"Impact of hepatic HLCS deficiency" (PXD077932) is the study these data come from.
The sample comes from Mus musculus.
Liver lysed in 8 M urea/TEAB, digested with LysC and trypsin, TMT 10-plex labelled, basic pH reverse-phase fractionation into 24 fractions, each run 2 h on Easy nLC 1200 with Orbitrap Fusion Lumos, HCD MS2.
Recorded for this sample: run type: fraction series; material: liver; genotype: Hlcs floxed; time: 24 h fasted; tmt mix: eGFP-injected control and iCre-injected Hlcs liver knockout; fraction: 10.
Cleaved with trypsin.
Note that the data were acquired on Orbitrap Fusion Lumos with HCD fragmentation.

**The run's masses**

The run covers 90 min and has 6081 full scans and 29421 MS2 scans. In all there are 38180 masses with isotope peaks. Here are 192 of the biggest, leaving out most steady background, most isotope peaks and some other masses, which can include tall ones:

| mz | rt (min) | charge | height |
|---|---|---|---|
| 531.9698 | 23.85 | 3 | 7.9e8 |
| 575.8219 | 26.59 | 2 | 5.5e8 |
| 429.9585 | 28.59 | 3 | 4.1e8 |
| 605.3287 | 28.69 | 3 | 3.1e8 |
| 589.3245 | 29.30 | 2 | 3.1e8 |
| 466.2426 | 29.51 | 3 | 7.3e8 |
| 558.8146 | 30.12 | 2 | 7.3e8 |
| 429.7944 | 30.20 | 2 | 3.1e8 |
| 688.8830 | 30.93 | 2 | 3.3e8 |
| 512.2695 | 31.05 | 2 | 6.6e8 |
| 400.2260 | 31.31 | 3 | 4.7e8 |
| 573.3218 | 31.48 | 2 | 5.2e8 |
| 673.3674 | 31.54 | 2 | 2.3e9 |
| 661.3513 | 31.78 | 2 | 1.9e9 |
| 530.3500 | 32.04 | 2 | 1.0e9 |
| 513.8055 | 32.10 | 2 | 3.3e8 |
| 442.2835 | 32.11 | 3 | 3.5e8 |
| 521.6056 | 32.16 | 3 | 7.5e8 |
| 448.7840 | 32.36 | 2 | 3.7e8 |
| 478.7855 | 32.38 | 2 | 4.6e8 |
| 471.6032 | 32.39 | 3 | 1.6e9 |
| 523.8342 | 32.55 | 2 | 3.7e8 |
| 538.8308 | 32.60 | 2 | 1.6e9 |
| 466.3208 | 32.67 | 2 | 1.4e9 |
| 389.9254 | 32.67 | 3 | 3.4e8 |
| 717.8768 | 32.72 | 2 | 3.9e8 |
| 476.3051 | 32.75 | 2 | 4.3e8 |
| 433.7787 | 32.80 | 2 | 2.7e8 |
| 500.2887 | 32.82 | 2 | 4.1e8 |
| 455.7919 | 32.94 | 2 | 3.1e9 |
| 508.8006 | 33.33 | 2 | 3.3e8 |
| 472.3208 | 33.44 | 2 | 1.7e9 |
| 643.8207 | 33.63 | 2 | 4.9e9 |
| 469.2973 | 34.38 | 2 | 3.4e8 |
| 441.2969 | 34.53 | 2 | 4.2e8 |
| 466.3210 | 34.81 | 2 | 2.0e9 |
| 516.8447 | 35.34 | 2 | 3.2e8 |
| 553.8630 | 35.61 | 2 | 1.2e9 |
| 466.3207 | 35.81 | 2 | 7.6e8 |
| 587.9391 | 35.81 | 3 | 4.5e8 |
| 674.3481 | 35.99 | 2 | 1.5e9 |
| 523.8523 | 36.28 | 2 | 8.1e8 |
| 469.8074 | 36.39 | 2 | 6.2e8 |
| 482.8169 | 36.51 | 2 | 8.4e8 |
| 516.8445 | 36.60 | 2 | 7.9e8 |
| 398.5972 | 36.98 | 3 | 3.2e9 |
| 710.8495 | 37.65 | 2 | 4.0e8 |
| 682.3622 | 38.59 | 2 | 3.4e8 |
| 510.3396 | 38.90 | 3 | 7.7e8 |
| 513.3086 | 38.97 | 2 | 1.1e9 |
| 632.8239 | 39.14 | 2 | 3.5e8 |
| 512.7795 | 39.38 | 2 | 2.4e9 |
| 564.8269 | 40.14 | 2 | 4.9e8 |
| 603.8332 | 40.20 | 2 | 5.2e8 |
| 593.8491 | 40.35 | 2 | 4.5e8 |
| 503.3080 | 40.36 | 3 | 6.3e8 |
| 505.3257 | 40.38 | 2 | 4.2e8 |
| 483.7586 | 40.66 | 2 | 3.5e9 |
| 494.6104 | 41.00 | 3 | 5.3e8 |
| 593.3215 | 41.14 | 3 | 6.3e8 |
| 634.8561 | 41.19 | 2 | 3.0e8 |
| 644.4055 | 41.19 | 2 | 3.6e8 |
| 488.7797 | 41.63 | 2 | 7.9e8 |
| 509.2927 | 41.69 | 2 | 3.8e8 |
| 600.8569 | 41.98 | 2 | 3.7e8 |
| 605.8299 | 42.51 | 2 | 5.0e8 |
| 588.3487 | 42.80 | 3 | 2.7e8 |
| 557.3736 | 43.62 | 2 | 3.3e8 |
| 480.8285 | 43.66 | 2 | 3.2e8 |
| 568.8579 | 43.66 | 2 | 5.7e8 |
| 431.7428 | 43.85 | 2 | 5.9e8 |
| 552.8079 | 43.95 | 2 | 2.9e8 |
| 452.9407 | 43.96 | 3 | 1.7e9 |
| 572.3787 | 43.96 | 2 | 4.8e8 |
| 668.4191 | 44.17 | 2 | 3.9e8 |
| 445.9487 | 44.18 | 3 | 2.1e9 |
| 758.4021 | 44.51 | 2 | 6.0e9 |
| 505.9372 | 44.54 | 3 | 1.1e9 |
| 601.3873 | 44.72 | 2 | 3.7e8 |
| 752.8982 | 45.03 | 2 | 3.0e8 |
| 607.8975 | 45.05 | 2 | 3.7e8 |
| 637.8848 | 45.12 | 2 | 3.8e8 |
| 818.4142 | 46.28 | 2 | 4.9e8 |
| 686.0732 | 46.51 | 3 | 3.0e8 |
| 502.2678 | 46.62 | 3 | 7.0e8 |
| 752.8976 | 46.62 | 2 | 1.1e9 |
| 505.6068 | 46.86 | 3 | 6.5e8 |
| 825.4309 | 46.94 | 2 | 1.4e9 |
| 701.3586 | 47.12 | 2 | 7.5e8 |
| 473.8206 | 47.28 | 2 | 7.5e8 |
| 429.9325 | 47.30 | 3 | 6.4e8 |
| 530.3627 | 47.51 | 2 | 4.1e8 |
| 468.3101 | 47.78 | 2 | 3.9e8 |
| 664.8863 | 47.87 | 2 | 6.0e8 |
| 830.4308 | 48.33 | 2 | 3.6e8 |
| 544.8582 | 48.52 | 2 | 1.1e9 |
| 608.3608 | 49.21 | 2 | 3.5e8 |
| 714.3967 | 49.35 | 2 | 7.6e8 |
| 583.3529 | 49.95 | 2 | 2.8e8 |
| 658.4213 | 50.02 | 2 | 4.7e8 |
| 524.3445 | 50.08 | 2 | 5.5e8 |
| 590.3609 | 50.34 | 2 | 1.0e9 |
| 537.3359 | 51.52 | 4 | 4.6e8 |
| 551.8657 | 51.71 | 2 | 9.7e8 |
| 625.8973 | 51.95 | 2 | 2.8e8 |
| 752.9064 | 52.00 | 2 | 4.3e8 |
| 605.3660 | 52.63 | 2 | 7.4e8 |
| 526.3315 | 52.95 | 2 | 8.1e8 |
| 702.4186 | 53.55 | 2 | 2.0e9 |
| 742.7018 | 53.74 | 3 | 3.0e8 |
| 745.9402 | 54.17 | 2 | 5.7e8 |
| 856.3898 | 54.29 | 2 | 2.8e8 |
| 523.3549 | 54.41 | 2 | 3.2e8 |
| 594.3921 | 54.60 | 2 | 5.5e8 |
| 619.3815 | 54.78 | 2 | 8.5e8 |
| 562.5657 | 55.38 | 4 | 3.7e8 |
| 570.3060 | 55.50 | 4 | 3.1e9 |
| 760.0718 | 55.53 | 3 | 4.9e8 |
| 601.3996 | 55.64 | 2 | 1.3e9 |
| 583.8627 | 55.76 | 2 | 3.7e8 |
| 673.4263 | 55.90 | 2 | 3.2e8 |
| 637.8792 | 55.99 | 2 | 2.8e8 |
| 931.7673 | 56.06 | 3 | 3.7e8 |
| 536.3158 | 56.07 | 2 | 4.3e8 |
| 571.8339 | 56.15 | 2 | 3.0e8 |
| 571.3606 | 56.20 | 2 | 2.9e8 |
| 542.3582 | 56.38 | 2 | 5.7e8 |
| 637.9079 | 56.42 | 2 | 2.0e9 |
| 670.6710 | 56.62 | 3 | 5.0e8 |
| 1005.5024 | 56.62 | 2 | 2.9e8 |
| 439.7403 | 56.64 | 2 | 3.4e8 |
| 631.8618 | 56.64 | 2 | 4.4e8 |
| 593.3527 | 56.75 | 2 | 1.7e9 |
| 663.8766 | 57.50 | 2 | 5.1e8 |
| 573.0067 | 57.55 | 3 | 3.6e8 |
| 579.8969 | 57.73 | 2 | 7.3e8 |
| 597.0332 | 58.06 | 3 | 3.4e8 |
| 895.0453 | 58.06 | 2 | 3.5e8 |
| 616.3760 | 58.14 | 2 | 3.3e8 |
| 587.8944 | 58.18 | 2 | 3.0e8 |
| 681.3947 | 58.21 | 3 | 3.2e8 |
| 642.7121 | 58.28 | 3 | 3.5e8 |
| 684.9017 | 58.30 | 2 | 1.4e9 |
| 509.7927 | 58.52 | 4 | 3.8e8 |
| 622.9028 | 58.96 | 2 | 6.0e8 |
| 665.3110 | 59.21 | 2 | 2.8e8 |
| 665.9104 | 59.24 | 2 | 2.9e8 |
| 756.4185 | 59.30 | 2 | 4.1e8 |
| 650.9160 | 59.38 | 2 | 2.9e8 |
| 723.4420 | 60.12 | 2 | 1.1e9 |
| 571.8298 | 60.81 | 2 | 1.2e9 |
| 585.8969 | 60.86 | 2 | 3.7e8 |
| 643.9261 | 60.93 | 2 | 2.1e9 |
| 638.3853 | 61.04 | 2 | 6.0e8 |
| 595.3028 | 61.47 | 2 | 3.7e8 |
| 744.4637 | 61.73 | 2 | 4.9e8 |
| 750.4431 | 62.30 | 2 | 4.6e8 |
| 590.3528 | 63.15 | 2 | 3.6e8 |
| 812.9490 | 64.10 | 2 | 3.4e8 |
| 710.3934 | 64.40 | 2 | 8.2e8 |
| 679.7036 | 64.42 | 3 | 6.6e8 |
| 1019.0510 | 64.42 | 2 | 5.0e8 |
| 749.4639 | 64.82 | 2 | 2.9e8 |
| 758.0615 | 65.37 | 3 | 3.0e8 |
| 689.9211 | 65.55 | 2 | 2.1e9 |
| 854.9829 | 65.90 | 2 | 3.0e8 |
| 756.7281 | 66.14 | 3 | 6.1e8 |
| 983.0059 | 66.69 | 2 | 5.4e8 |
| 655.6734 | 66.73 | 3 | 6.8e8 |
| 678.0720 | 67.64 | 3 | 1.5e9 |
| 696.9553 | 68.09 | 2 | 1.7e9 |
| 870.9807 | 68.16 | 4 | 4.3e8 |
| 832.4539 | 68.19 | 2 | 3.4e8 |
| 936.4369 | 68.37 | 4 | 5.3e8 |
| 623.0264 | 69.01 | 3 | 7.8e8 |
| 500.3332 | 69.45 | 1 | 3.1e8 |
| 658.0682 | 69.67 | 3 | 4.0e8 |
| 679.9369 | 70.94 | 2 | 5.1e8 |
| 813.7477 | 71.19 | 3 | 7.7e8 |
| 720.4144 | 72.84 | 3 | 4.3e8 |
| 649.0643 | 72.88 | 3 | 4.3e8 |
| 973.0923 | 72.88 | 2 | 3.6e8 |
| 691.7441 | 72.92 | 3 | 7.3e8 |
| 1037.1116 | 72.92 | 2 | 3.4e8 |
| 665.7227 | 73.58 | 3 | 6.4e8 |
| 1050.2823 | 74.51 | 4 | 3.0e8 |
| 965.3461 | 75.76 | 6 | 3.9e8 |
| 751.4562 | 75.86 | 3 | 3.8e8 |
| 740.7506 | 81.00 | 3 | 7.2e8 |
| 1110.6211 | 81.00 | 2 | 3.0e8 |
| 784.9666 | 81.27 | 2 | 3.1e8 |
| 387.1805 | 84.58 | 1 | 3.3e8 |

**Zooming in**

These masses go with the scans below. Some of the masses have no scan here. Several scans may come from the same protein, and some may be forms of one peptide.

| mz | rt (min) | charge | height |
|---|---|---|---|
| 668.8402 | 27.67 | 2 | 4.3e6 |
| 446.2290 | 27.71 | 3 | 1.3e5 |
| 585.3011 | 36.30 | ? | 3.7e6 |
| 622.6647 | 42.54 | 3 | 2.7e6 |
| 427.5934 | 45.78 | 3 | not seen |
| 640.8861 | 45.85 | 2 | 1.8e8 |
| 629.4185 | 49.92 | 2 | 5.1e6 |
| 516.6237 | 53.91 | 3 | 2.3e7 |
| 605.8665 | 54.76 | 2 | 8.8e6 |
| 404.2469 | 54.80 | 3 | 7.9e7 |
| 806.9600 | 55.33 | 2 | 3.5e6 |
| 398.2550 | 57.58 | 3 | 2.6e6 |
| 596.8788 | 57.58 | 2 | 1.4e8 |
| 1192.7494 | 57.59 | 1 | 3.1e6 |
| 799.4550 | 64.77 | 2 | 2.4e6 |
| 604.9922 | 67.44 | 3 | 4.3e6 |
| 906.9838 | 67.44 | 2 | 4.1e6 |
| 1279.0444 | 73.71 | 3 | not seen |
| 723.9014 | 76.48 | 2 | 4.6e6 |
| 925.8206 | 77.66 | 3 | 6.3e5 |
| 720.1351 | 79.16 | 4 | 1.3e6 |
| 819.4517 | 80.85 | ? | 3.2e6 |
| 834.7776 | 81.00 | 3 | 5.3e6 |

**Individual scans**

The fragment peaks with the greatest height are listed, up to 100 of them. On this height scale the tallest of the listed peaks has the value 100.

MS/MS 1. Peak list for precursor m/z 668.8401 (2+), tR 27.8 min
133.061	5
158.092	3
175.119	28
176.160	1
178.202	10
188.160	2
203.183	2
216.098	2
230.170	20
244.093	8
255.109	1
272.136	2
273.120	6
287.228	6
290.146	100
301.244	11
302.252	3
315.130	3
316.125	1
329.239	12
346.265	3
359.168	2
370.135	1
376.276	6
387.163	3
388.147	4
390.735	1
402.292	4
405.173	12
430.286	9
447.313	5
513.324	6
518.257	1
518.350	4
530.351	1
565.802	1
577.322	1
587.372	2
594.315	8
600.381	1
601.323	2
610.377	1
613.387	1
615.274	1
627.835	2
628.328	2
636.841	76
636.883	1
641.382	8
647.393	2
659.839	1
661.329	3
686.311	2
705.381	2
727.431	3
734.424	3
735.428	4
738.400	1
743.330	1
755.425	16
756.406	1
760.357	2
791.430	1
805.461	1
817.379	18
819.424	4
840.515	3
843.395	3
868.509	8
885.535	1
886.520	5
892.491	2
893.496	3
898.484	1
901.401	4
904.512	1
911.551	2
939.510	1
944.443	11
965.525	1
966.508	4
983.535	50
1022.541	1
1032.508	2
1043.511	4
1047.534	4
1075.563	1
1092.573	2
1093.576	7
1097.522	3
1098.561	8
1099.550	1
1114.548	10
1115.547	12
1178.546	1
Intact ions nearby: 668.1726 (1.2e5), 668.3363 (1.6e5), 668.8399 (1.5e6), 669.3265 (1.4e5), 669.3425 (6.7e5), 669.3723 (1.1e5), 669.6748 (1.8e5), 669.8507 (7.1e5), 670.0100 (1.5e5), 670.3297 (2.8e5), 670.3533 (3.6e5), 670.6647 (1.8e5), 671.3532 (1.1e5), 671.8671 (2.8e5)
Interpreted peaks: 175.119 y1, 290.146 y2, 405.173 y3, 518.257 y4, 760.357 y6, 329.239 b1, 430.286 b2, 577.322 b3, 705.381 b4, 819.424 b5, 1047.534 b7, 158.092 y1-17, 272.136 y2-18, 273.120 y2-17, 387.163 y3-18, 388.147 y3-17, 615.274 y5-17, 743.330 y6-17, 843.395 y7-64, 944.443 y8-64, 513.324 b3-64, 641.382 b4-64, 755.425 b5-64, 868.509 b6-64, 983.535 b7-64, 1098.561 b8-64, 301.244 a1, 402.292 a2, 791.430 a5, 636.841 prec-64(2+), 659.839 prec-18(2+), 230.170 intact tag
Top hit: (tmt)-VTM(ox)QNLN(deam)DR (confidence 99%)

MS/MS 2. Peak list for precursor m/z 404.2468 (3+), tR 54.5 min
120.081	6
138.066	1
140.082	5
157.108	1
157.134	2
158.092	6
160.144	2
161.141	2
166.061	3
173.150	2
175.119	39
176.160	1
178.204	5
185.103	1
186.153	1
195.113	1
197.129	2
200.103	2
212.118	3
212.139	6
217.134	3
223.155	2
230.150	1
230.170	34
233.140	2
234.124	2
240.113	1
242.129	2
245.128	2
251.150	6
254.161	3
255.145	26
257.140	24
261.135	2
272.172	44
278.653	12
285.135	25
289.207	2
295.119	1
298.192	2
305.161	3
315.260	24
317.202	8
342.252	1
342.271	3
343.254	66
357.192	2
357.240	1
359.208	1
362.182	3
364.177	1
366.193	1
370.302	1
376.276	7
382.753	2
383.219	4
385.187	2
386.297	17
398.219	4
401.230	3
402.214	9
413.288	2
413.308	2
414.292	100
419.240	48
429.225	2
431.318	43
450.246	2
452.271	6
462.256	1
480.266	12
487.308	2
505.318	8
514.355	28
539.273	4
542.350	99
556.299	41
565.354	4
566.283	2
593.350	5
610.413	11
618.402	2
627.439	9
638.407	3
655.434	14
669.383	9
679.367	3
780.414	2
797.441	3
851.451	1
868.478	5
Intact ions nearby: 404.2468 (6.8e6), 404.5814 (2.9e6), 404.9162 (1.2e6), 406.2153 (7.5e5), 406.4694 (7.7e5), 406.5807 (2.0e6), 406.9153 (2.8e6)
Interpreted peaks: 175.119 y1, 272.172 y2, 419.240 y3, 556.299 y4, 278.653 y4(2+), 669.383 y5, 797.441 y6, 868.478 y7, 343.254 b1, 414.292 b2, 542.350 b3, 655.434 b4, 157.108 y1-18, 158.092 y1-17, 254.161 y2-18, 255.145 y2-17, 401.230 y3-18, 402.214 y3-17, 539.273 y4-17, 780.414 y6-17, 851.451 y7-17, 638.407 b4-17, 315.260 a1, 386.297 a2, 514.355 a3, 627.439 a4, 200.103 internal AQ, 217.134 internal FP-28, 223.155 internal IH-28, 245.128 internal FP, 251.150 internal IH, 257.140 internal HF-28, 285.135 internal HF, 398.219 internal IHF, 450.246 internal AQIH, 120.081 Imm-F, 230.170 intact tag
Top hit: (tmt)-LAQIHFPR (confidence 99%)

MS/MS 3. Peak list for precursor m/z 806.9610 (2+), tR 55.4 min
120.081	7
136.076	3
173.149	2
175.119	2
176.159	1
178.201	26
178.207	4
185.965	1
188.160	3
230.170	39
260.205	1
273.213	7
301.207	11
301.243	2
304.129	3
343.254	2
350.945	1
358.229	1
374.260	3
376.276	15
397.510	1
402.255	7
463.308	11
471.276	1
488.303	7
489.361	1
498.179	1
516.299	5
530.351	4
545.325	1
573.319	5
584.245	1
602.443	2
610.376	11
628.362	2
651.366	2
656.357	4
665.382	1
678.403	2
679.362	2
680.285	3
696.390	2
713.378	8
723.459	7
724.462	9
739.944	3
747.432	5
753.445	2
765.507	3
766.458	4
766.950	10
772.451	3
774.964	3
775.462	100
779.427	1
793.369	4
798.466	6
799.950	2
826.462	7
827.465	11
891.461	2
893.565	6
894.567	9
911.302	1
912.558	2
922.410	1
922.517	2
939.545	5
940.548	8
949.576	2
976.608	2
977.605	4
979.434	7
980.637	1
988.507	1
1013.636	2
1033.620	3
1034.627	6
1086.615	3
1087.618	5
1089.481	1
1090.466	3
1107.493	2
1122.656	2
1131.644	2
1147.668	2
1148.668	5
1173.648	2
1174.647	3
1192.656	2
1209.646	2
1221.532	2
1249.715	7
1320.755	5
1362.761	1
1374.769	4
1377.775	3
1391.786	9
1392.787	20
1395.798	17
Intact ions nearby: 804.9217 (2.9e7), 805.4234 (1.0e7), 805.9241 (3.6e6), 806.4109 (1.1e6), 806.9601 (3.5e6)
Interpreted peaks: 376.276 y1, 463.308 y2, 610.376 y3, 723.459 y4, 893.565 y6, 301.207 b1, 402.255 b2, 516.299 b3, 573.319 b4, 976.608 y7-64, 1033.620 y8-64, 1147.668 y9-64, 656.357 b5-64, 713.378 b6-64, 826.462 b7-64, 939.545 b8-64, 1086.615 b9-64, 1173.648 b10-64, 273.213 a1, 374.260 a2, 488.303 a3, 545.325 a4, 774.964 prec-64(2+), 120.081 Imm-F, 230.170 intact tag
Top hit: (tmt)-ATNGM(ox)GIIFSK(tmt) (confidence 99%)

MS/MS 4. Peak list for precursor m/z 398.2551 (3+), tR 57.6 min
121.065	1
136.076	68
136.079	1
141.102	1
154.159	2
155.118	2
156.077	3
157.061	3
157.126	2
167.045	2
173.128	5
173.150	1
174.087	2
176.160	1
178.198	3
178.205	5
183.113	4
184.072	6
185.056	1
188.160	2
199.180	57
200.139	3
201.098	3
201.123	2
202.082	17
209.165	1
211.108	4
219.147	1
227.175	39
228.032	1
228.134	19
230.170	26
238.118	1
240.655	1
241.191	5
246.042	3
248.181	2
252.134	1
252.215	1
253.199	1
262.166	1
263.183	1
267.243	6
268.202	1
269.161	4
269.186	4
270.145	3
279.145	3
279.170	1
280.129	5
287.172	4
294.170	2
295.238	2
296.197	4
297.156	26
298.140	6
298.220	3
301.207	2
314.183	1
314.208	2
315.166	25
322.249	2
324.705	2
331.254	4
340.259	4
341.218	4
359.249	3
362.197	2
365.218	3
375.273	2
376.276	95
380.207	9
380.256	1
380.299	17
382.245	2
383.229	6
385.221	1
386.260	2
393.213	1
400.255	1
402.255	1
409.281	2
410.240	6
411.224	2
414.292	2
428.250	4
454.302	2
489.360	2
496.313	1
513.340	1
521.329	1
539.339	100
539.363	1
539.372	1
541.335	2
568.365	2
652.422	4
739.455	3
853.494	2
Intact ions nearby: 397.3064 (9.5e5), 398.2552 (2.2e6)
Interpreted peaks: 376.276 y1, 539.339 y2, 652.422 y3, 739.455 y4, 853.494 y5, 227.175 b2, 340.259 b3, 454.302 b4, 541.335 b5, 359.249 y1-17, 521.329 y2-18, 209.165 b2-18, 322.249 b3-18, 199.180 a2, 513.340 a5, 173.128 internal SL-28, 174.087 internal NS-28, 183.113 internal SL-18, 184.072 internal NS-18, 200.139 internal IN-28, 201.123 internal SL, 202.082 internal NS, 228.134 internal IN, 297.156 internal INS-18, 315.166 internal INS, 341.218 internal IIN, 428.250 internal IINS, 136.076 Imm-Y, 230.170 intact tag
Top hit: LIINSLYK(tmt) (confidence 99%)

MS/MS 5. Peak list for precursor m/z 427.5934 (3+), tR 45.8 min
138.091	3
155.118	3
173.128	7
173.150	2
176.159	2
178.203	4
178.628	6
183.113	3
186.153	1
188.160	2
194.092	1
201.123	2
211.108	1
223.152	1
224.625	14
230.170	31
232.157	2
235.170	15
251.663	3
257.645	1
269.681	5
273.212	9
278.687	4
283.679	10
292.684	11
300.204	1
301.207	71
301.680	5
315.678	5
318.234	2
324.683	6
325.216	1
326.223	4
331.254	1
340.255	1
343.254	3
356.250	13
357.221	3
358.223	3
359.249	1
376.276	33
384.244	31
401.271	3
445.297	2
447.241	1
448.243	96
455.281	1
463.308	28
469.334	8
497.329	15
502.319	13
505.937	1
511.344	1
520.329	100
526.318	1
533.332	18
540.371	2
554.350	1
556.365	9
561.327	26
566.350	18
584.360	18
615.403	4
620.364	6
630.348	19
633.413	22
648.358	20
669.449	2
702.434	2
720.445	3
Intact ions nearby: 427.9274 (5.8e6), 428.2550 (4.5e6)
Interpreted peaks: 376.276 y1, 463.308 y2, 232.157 y2(2+), 520.329 y3, 633.413 y4, 720.445 y5, 301.207 b1, 448.243 b2, 561.327 b3, 648.358 b4, 359.249 y1-17, 445.297 y2-18, 223.152 y2-18(2+), 502.319 y3-18, 251.663 y3-18(2+), 615.403 y4-18, 702.434 y5-18, 384.244 b2-64, 497.329 b3-64, 584.360 b4-64, 630.348 b4-18, 273.212 a1, 533.332 a3, 620.364 a4, 173.128 internal LS-28, 183.113 internal LS-18, 201.123 internal LS, 230.170 intact tag
Top hit: (tmt)-AM(ox)LSLGSK(tmt) (confidence 99%)

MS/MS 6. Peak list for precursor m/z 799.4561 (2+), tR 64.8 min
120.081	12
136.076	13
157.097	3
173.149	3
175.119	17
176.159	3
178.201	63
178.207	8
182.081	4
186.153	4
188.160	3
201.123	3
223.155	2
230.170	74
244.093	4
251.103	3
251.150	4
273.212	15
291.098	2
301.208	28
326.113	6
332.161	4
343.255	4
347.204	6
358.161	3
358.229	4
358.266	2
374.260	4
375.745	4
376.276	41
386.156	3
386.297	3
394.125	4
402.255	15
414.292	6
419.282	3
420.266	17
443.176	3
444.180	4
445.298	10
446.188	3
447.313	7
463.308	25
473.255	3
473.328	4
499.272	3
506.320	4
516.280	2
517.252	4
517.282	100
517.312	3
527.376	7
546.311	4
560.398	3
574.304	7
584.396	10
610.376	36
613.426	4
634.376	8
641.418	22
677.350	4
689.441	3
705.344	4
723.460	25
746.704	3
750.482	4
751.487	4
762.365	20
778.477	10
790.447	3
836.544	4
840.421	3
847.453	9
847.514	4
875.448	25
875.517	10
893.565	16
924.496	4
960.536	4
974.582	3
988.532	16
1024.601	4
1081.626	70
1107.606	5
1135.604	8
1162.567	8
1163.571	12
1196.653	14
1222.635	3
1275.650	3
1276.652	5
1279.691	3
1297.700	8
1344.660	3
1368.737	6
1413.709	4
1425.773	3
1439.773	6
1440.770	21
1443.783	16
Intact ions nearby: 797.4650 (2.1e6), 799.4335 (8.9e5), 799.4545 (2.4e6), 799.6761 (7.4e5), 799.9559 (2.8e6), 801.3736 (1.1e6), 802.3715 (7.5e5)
Relative to scan 3, the neutral mass is about 15.01 Da lighter. The peaks in common include scan 3's b1, b2, y1, y2, y3, y4 and y6.
Interpreted peaks: 376.276 y1, 463.308 y2, 610.376 y3, 723.460 y4, 836.544 y5, 893.565 y6, 1024.601 y7, 1081.626 y8, 1196.653 y9, 1297.700 y10, 301.208 b1, 402.255 b2, 517.282 b3, 574.304 b4, 705.344 b5, 762.365 b6, 875.448 b7, 988.532 b8, 1135.604 b9, 1222.635 b10, 358.266 y1-18, 445.298 y2-18, 1279.691 y10-18, 499.272 b3-18, 273.212 a1, 374.260 a2, 546.311 a4, 677.350 a5, 847.453 a7, 960.536 a8, 1107.606 a9, 790.447 prec-18(2+), 120.081 Imm-F, 230.170 intact tag
Top hit: (tmt)-ATN(deam)GMGIIFSK(tmt) (confidence 99%)

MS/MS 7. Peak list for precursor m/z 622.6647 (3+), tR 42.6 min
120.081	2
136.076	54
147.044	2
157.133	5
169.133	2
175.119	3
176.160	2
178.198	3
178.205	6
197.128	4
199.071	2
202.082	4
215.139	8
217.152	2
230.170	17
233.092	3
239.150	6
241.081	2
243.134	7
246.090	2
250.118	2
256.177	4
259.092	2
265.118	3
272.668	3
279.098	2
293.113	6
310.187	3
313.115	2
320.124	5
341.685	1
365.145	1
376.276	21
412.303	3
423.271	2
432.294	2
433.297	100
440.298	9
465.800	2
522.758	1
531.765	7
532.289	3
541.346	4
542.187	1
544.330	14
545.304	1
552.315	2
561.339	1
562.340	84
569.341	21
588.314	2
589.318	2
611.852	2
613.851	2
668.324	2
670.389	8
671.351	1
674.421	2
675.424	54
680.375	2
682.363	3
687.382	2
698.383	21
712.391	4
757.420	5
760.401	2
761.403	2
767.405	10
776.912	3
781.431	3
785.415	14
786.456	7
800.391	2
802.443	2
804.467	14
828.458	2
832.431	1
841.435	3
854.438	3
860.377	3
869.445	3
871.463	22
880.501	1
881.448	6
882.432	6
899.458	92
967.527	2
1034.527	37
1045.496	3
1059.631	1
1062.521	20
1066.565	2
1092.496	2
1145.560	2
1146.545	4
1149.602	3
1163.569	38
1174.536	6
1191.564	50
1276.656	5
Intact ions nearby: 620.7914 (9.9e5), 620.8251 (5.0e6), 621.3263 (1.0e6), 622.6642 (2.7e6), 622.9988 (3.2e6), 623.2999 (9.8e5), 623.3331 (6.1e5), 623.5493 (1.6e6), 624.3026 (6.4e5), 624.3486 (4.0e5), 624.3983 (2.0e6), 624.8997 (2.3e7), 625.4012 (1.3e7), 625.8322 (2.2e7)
Interpreted peaks: 376.276 y1, 433.297 y2, 217.152 y2(2+), 562.340 y3, 675.424 y4, 804.467 y5, 967.527 y6, 256.177 b2, 440.298 b4, 569.341 b5, 698.383 b6, 785.415 b7, 899.458 b8, 1062.521 b9, 531.765 b9(2+), 1191.564 b10, 544.330 y3-18, 272.668 y3-18(2+), 786.456 y5-18, 532.289 y7-18(2+), 239.150 b2-17, 120.081 b2-17(2+), 310.187 b3-17, 423.271 b4-17, 552.315 b5-17, 680.375 b6-18, 767.405 b7-18, 881.448 b8-18, 882.432 b8-17, 1045.496 b9-17, 522.758 b9-18(2+), 1174.536 b10-17, 412.303 a4, 541.346 a5, 670.389 a6, 757.420 a7, 871.463 a8, 1034.527 a9, 1163.569 a10, 202.082 internal SN, 215.139 internal LE-28, 241.081 internal EE-18, 243.134 internal LE, 259.092 internal EE, 265.118 internal YE-28, 293.113 internal YE, 365.145 internal SNY, 136.076 Imm-Y, 230.170 intact tag
Top hit: VRALEESNYELEGK(tmt) (confidence 99%)

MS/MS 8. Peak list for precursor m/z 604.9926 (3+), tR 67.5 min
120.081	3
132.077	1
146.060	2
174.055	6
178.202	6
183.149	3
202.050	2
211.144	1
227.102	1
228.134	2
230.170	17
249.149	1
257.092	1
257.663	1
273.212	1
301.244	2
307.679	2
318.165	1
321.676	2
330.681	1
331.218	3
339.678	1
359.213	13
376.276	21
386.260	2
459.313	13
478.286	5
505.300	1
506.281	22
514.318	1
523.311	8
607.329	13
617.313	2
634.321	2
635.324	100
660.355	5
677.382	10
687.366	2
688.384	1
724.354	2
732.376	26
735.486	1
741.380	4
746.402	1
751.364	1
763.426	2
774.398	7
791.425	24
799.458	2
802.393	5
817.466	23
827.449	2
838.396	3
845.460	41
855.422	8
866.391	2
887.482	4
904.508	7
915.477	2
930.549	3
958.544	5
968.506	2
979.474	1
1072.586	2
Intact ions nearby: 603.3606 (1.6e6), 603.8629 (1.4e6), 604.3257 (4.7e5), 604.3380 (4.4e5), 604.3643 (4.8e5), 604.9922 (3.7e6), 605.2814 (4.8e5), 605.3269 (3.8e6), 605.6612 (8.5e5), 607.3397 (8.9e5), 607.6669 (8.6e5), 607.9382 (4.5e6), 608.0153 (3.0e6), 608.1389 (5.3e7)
Interpreted peaks: 376.276 y1, 523.311 y2, 741.380 y3, 855.422 y4, 968.506 y5, 359.213 b1, 506.281 b2, 635.324 b3, 732.376 b4, 845.460 b5, 958.544 b6, 1072.586 b7, 459.313 y2-64, 505.300 y2-18, 677.382 y3-64, 724.354 y3-17, 791.425 y4-64, 838.396 y4-17, 904.508 y5-64, 617.313 b3-18, 827.449 b5-18, 331.218 a1, 478.286 a2, 607.329 a3, 817.466 a5, 930.549 a6, 183.149 internal PL-28, 211.144 internal PL, 227.102 internal EP, 228.134 internal LN, 120.081 Imm-F, 230.170 intact tag
Top hit: (tmt)-EFEPLLNW(diox)M(ox)K(tmt) (confidence 90%)

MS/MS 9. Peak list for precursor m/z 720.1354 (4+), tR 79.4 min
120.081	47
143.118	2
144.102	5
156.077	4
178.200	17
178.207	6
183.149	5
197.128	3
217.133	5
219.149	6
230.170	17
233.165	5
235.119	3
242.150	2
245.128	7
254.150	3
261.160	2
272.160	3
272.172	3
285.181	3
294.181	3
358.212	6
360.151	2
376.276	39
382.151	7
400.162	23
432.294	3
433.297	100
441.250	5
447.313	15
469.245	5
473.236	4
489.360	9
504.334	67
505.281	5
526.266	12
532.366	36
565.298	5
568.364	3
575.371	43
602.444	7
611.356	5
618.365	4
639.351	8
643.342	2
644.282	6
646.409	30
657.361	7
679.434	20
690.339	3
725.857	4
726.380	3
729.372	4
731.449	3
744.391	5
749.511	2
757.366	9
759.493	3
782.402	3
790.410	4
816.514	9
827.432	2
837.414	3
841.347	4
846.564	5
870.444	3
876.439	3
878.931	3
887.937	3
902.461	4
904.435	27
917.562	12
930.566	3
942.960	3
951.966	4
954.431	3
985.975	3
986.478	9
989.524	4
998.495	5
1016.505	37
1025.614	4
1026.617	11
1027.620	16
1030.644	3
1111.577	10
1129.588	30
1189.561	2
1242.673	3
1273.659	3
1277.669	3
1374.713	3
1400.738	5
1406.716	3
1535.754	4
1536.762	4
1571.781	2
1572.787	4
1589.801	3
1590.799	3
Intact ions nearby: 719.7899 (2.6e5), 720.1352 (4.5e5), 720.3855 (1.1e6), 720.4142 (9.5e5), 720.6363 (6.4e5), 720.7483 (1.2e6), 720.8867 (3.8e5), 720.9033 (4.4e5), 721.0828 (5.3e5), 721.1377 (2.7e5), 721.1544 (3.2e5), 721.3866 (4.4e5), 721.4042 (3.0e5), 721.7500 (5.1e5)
Interpreted peaks: 376.276 y1, 433.297 y2, 532.366 y3, 679.434 y4, 400.162 b3, 644.282 b5, 757.366 b6, 904.435 b7, 1277.669 b10, 1406.716 b11, 1535.754 b12, 382.151 b3-18, 985.975 b16-18(2+), 729.372 a6, 876.439 a7, 358.212 internal PFL, 505.281 internal PFLF, 618.365 internal PFLFI, 731.449 internal PFLFII, 120.081 Imm-F, 230.170 intact tag, 1536.762 b12 isotope
Top hit: FDHPFLFIIFEEHTQSPIFVGK(tmt) (confidence 50%) or FDHPFLFIIFEEHTQSPLFVGK(tmt) (confidence 50%)
I/L variants: identical fragment masses.

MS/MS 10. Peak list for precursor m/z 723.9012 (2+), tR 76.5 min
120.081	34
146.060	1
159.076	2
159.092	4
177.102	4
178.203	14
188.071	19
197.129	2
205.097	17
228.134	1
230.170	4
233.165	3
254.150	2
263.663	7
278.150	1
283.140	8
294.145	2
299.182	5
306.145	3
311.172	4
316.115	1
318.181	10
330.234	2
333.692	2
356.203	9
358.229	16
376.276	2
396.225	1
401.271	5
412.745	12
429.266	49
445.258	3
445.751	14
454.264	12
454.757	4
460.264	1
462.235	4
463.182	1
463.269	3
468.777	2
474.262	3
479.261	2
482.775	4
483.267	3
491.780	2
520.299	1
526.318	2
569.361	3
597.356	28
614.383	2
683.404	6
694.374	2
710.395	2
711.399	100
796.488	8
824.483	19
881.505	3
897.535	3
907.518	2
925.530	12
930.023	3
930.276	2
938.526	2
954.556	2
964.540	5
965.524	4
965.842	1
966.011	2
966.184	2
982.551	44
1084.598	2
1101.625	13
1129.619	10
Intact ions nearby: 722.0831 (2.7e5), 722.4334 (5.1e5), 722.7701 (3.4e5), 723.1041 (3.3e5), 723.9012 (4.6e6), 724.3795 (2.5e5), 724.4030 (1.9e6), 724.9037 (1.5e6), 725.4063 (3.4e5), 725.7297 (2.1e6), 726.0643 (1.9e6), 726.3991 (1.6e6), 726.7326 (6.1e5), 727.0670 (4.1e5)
Interpreted peaks: 205.097 y1, 318.181 y2, 358.229 b1, 429.266 b2, 526.318 b3, 597.356 b4, 711.399 b5, 824.483 b6, 925.530 b7, 982.551 b8, 1129.619 b9, 694.374 b5-17, 907.518 b7-18, 964.540 b8-18, 965.524 b8-17, 330.234 a1, 401.271 a2, 569.361 a4, 683.404 a5, 796.488 a6, 897.535 a7, 954.556 a8, 1101.625 a9, 159.076 internal TG, 228.134 internal NL, 283.140 internal PAN, 306.145 internal TGF, 396.225 internal PANL, 120.081 Imm-F, 159.092 Imm-W, 230.170 intact tag
Top hit: (tmt)-QAPANLTGFLW (confidence 99%)

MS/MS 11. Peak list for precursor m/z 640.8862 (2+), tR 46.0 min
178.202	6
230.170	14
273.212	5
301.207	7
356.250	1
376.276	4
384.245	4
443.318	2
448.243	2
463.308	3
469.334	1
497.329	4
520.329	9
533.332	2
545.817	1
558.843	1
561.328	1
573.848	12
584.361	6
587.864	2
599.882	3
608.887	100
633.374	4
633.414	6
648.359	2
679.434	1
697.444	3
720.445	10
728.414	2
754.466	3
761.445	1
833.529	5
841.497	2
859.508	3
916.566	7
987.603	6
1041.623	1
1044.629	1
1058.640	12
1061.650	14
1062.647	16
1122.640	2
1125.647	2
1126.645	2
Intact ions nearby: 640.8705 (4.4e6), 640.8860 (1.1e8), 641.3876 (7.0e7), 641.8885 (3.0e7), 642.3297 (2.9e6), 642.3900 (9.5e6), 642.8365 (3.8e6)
The same neutral mass as scan 5, at another charge and at about the same time. The peaks in common include that scan's b2, b3, b4, y1, y2, y3, y4 and y5.
Interpreted peaks: 376.276 y1, 463.308 y2, 520.329 y3, 633.414 y4, 720.445 y5, 833.529 y6, 301.207 b1, 448.243 b2, 561.328 b3, 648.359 b4, 761.445 b5, 916.566 y7-64, 384.245 b2-64, 497.329 b3-64, 584.361 b4-64, 697.444 b5-64, 754.466 b6-64, 841.497 b7-64, 273.212 a1, 533.332 a3, 608.887 prec-64(2+), 230.170 intact tag
Top hit: (tmt)-AM(ox)LSLGSK(tmt) (confidence 99%)

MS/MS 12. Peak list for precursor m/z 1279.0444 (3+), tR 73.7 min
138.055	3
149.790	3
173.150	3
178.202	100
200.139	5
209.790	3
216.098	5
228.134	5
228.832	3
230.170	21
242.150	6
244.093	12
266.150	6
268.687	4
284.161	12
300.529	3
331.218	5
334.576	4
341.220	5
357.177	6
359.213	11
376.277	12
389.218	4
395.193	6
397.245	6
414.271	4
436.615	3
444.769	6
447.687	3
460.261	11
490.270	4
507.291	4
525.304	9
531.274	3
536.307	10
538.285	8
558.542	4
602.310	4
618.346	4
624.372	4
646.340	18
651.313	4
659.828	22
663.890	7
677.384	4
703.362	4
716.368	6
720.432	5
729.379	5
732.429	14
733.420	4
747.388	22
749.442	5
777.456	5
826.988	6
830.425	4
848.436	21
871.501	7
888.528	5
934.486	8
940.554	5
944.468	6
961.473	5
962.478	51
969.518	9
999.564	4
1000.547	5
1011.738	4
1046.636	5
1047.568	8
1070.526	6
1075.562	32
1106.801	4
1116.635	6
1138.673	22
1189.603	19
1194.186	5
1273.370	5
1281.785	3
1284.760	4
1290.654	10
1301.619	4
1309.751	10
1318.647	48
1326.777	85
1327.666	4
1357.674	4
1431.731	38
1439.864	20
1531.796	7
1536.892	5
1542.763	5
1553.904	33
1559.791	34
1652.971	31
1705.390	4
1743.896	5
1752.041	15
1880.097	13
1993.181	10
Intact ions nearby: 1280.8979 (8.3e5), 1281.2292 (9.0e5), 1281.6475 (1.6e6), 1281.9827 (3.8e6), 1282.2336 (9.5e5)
Interpreted peaks: 376.277 y1, 536.307 y2, 732.429 y4, 888.528 y5, 444.769 y5(2+), 1116.635 y7, 1326.777 y9, 663.890 y9(2+), 1439.864 y10, 720.432 y10(2+), 1553.904 y11, 777.456 y11(2+), 1652.971 y12, 826.988 y12(2+), 1752.041 y13, 1880.097 y14, 940.554 y14(2+), 1993.181 y15, 1046.636 y16(2+), 1138.673 y18(2+), 359.213 b1, 460.261 b2, 646.340 b3, 747.388 b4, 848.436 b5, 962.478 b6, 1075.562 b7, 1189.603 b8, 1318.647 b9, 1431.731 b10, 1559.791 b11, 871.501 y5-17, 999.564 y6-18, 1000.547 y6-17, 1309.751 y9-17, 1194.186 y19-17(2+), 729.379 b4-18, 830.425 b5-18, 944.468 b6-18, 1301.619 b9-17, 1542.763 b11-17, 331.218 a1, 618.346 a3, 934.486 a6, 1047.568 a7, 1290.654 a9, 1531.796 a11, 1273.370 prec-17(3+), 200.139 internal NI-28, 216.098 internal TN, 228.134 internal NI, 242.150 internal IQ, 244.093 internal NE, 266.150 internal PSV-18, 284.161 internal PSV, 341.220 internal VLQ, 357.177 internal INE, 397.245 internal PSVL, 525.304 internal PSVLQ, 624.372 internal PSVLQV, 230.170 intact tag
Top hit: (tmt)-ETWTTNINEIQPSVLQVVNLPIVERPVC(cam)K(tmt) (confidence 99%)

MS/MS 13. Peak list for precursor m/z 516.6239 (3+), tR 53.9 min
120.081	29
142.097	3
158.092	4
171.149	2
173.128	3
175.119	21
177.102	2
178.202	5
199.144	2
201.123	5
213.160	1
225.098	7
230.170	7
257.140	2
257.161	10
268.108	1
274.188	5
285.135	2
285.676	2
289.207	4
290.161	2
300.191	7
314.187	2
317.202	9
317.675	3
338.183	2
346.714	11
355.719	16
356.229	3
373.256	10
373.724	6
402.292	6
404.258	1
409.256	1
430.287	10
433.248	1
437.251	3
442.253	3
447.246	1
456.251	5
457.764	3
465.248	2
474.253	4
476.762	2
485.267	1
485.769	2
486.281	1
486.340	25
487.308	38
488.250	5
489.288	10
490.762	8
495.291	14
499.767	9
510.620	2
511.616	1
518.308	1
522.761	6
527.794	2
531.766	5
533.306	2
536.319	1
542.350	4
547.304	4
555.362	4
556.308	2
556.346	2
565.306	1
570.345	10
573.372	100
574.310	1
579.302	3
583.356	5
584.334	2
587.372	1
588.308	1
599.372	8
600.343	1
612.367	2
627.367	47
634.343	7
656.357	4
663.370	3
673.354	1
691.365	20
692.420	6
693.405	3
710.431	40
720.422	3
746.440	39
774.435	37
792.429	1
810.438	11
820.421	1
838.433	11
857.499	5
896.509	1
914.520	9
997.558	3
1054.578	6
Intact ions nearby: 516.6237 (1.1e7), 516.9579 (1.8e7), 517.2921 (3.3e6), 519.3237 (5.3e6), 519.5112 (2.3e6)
Interpreted peaks: 175.119 y1, 274.188 y2, 373.256 y3, 486.340 y4, 573.372 y5, 710.431 y6, 355.719 y6(2+), 857.499 y7, 914.520 y8, 457.764 y8(2+), 317.202 b1, 430.287 b2, 487.308 b3, 634.343 b4, 691.365 b5, 838.433 b6, 488.250 b7(2+), 531.766 b8(2+), 588.308 b9(2+), 158.092 y1-17, 257.161 y2-17, 356.229 y3-17, 555.362 y5-18, 556.346 y5-17, 692.420 y6-18, 693.405 y6-17, 346.714 y6-18(2+), 896.509 y8-18, 997.558 y9-64, 1054.578 y10-64, 570.345 b4-64, 627.367 b5-64, 673.354 b5-18, 820.421 b6-18, 522.761 b8-18(2+), 579.302 b9-18(2+), 289.207 a1, 402.292 a2, 663.370 a5, 810.438 a6, 495.291 prec-64(3+), 510.620 prec-18(3+), 774.435 prec(2+), 171.149 internal VV-28, 173.128 internal SL-28, 199.144 internal VV, 201.123 internal SL, 213.160 internal LV, 225.098 internal HS, 257.140 internal FH-28, 285.135 internal FH, 300.191 internal SLV, 338.183 internal HSL, 437.251 internal HSLV, 120.081 Imm-F, 230.170 intact tag
Top hit: (tmt)-SLGM(ox)GFHSLVVR (confidence 99%)

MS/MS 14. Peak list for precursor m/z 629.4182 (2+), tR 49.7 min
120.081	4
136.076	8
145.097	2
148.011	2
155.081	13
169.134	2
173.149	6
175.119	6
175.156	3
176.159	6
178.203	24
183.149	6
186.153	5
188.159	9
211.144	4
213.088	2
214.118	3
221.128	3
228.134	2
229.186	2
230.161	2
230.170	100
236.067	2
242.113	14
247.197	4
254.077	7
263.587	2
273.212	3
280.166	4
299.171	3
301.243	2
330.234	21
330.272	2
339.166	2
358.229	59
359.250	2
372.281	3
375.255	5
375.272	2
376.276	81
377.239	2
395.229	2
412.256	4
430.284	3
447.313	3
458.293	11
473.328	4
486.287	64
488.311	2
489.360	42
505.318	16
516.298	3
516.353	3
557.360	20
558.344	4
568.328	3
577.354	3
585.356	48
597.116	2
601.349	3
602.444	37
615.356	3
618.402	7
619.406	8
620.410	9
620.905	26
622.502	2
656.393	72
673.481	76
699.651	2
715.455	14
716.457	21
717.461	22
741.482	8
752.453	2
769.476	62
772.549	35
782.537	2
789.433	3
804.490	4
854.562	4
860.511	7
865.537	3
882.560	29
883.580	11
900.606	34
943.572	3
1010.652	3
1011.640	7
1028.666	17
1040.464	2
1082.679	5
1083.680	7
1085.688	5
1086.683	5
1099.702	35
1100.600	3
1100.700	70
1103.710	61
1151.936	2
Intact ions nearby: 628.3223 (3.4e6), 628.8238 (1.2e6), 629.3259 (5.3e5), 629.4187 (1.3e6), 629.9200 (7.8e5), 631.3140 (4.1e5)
Interpreted peaks: 376.276 y1, 489.360 y2, 602.444 y3, 673.481 y4, 772.549 y5, 900.606 y6, 358.229 b1, 486.287 b2, 585.356 b3, 656.393 b4, 769.476 b5, 882.560 b6, 359.250 y1-17, 883.580 y6-17, 568.328 b3-17, 752.453 b5-17, 865.537 b6-17, 330.234 a1, 458.293 a2, 557.360 a3, 741.482 a5, 854.562 a6, 620.410 prec-18(2+), 620.905 prec-17(2+), 228.134 internal QV, 299.171 internal QVA, 412.256 internal QVAL, 230.170 intact tag
Top hit: (tmt)-QQVALLK(tmt) (confidence 99%)

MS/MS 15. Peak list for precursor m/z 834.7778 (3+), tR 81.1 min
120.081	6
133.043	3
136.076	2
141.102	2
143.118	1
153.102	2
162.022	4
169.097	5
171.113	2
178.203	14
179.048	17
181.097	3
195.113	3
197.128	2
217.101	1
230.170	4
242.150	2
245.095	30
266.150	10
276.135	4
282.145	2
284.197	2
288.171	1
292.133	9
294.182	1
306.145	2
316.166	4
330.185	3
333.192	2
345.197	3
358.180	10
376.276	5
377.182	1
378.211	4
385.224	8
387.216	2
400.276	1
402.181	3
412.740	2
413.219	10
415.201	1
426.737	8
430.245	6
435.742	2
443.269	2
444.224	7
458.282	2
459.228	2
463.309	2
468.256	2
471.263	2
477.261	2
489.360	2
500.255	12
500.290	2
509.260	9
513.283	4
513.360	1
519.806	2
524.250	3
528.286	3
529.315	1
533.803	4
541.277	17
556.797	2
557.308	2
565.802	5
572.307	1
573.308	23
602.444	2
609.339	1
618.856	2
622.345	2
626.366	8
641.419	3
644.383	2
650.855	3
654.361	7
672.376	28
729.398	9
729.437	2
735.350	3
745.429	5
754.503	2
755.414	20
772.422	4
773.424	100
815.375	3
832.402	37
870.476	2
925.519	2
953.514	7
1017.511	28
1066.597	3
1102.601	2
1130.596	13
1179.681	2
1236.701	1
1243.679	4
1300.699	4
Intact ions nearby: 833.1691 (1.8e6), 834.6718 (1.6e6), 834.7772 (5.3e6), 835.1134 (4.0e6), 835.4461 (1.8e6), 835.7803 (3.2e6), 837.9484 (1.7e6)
Interpreted peaks: 179.048 y1, 292.133 y2, 735.350 y6, 832.402 y7, 345.197 b1, 458.282 b2, 573.308 b3, 672.376 b4, 773.424 b5, 870.476 b6, 1017.511 b7, 1130.596 b8, 1243.679 b9, 1300.699 b10, 402.181 y3-18, 815.375 y7-17, 654.361 b4-18, 755.414 b5-18, 953.514 b7-64, 1066.597 b8-64, 1179.681 b9-64, 1236.701 b10-64, 644.383 a4, 745.429 a5, 1102.601 a8, 141.102 internal PA-28, 143.118 internal IG-28, 169.097 internal PA, 171.113 internal IG, 195.113 internal PP, 197.128 internal VP, 217.101 internal PM(ox)-28, 242.150 internal QL, 245.095 internal PM(ox), 266.150 internal PPA, 276.135 internal FQ, 284.197 internal LIG, 294.182 internal VPP, 316.166 internal PAF, 358.180 internal PM(ox)L, 413.219 internal PPAF, 444.224 internal PAFQ, 459.228 internal TPM(ox)L, 471.263 internal PM(ox)LI, 528.286 internal PM(ox)LIG, 541.277 internal PPAFQ, 557.308 internal PAFQL, 120.081 Imm-F, 133.043 Imm-C(cam), 230.170 intact tag
Top hit: (tmt)-DIDVTPM(ox)LIGLASVPPAFQLC(cam) (confidence 99%)

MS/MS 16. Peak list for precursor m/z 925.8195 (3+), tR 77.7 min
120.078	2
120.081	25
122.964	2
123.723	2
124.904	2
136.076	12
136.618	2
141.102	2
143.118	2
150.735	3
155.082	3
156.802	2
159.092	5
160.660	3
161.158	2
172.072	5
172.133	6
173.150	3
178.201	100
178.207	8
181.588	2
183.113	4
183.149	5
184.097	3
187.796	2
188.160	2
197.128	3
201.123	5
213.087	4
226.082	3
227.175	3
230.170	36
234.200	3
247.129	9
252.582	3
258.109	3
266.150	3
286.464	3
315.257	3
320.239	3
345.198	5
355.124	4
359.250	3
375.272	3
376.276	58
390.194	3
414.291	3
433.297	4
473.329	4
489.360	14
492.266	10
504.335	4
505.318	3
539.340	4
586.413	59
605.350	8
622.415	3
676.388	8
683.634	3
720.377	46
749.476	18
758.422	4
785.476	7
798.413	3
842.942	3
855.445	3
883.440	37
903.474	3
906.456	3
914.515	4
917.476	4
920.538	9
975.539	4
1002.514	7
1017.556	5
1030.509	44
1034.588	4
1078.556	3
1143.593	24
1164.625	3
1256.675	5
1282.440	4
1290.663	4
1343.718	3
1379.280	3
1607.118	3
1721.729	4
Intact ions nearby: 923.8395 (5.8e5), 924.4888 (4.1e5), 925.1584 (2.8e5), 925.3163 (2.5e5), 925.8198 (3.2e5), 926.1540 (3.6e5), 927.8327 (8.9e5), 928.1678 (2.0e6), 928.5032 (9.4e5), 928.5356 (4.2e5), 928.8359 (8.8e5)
Interpreted peaks: 376.276 y1, 489.360 y2, 586.413 y3, 749.476 y4, 920.538 y6, 1034.588 y7, 345.198 b1, 492.266 b2, 605.350 b3, 720.377 b4, 883.440 b5, 1030.509 b6, 1143.593 b7, 1256.675 b8, 359.250 y1-17, 1017.556 y7-17, 855.445 a5, 1002.514 a6, 172.072 internal NG, 227.175 internal LI, 258.109 internal QE, 120.081 Imm-F, 136.076 Imm-Y, 230.170 intact tag
Top hit: (tmt)-DFIDYFLINGGQENGNYPLK(tmt) (confidence 99%)

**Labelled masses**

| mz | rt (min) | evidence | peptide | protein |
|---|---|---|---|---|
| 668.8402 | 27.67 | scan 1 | (tmt)-VTM(ox)QNLN(deam)DR | KRT10 of Homo sapiens (or a close relative), a contaminant |
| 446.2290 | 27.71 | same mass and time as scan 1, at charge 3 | (tmt)-VTM(ox)QNLN(deam)DR | KRT10 of Homo sapiens (or a close relative), a contaminant |
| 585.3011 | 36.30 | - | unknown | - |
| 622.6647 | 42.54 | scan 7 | VRALEESNYELEGK(tmt) | KRT10 of Homo sapiens (or a close relative), a contaminant |
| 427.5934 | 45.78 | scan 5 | (tmt)-AM(ox)LSLGSK(tmt) | Serpina1c (or a close relative) |
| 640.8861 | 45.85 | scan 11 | (tmt)-AM(ox)LSLGSK(tmt) | Serpina1c (or a close relative) |
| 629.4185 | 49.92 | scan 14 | (tmt)-QQVALLK(tmt) | Aimp1 |
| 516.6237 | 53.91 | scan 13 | (tmt)-SLGM(ox)GFHSLVVR | Slco1b2 |
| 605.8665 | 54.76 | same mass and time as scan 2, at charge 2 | (tmt)-LAQIHFPR | Serpina1c (or a close relative) |
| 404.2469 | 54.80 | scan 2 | (tmt)-LAQIHFPR | Serpina1c (or a close relative) |
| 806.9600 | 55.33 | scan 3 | (tmt)-ATNGM(ox)GIIFSK(tmt) | Cyp2c50 |
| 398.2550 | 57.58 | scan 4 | LIINSLYK(tmt) | Hsp90b1 |
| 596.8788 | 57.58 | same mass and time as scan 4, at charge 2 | LIINSLYK(tmt) | Hsp90b1 |
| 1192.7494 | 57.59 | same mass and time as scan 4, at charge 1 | LIINSLYK(tmt) | Hsp90b1 |
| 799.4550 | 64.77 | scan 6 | (tmt)-ATN(deam)GMGIIFSK(tmt) | Cyp2c50 |
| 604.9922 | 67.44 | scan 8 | (tmt)-EFEPLLNW(diox)M(ox)K(tmt) | Hsp90b1 |
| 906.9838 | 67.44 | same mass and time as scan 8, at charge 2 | (tmt)-EFEPLLNW(diox)M(ox)K(tmt) | Hsp90b1 |
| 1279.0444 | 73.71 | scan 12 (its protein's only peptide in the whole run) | (tmt)-ETWTTNINEIQPSVLQVVNLPIVERPVC(cam)K(tmt) | F2 (rests on one peptide) |
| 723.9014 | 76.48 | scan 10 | (tmt)-QAPANLTGFLW | Slco1b2 |
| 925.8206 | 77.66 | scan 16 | (tmt)-DFIDYFLINGGQENGNYPLK(tmt) | Cyp2c50 |
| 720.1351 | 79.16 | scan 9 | FDHPFLFIIFEEHTQSPIFVGK(tmt) (I or L uncertain) | Serpina1c (or a close relative) |
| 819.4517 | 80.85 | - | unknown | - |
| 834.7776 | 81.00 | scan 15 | (tmt)-DIDVTPM(ox)LIGLASVPPAFQLC(cam) | Cyp2c50 (or a close relative) |

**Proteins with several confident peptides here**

- Scans 1 and 7: 2 peptides of Keratin, type I cytoskeletal 10 (KRT10, P13645, Homo sapiens), a common contaminant. These scans cover residues 148-156 and 164-177 of its 584 residues. 1 of the peptides could also come from a close relative.
- Scans 2, 5, 9 and 11: 3 peptides of Alpha-1-antitrypsin 1-3 (Serpina1c, Q00896). These scans cover residues 80-87, 301-308 and 385-406 of its 412 residues. Each could also come from a close relative.
- Scans 3, 6, 15 and 16: 3 peptides of Cytochrome P450 2C50 (Cyp2c50, Q91X77). These scans cover residues 106-116, 262-281 and 466-486 of its 490 residues. 1 of the peptides could also come from a close relative.
- Scans 4 and 8: 2 peptides of Endoplasmin (Hsp90b1, P08113). These scans cover residues 88-95 and 614-623 of its 802 residues.
- Scans 10 and 13: 2 peptides of Solute carrier organic anion transporter family member 1B2 (Slco1b2, Q9JJL3). These scans cover residues 312-322 and 565-576 of its 689 residues.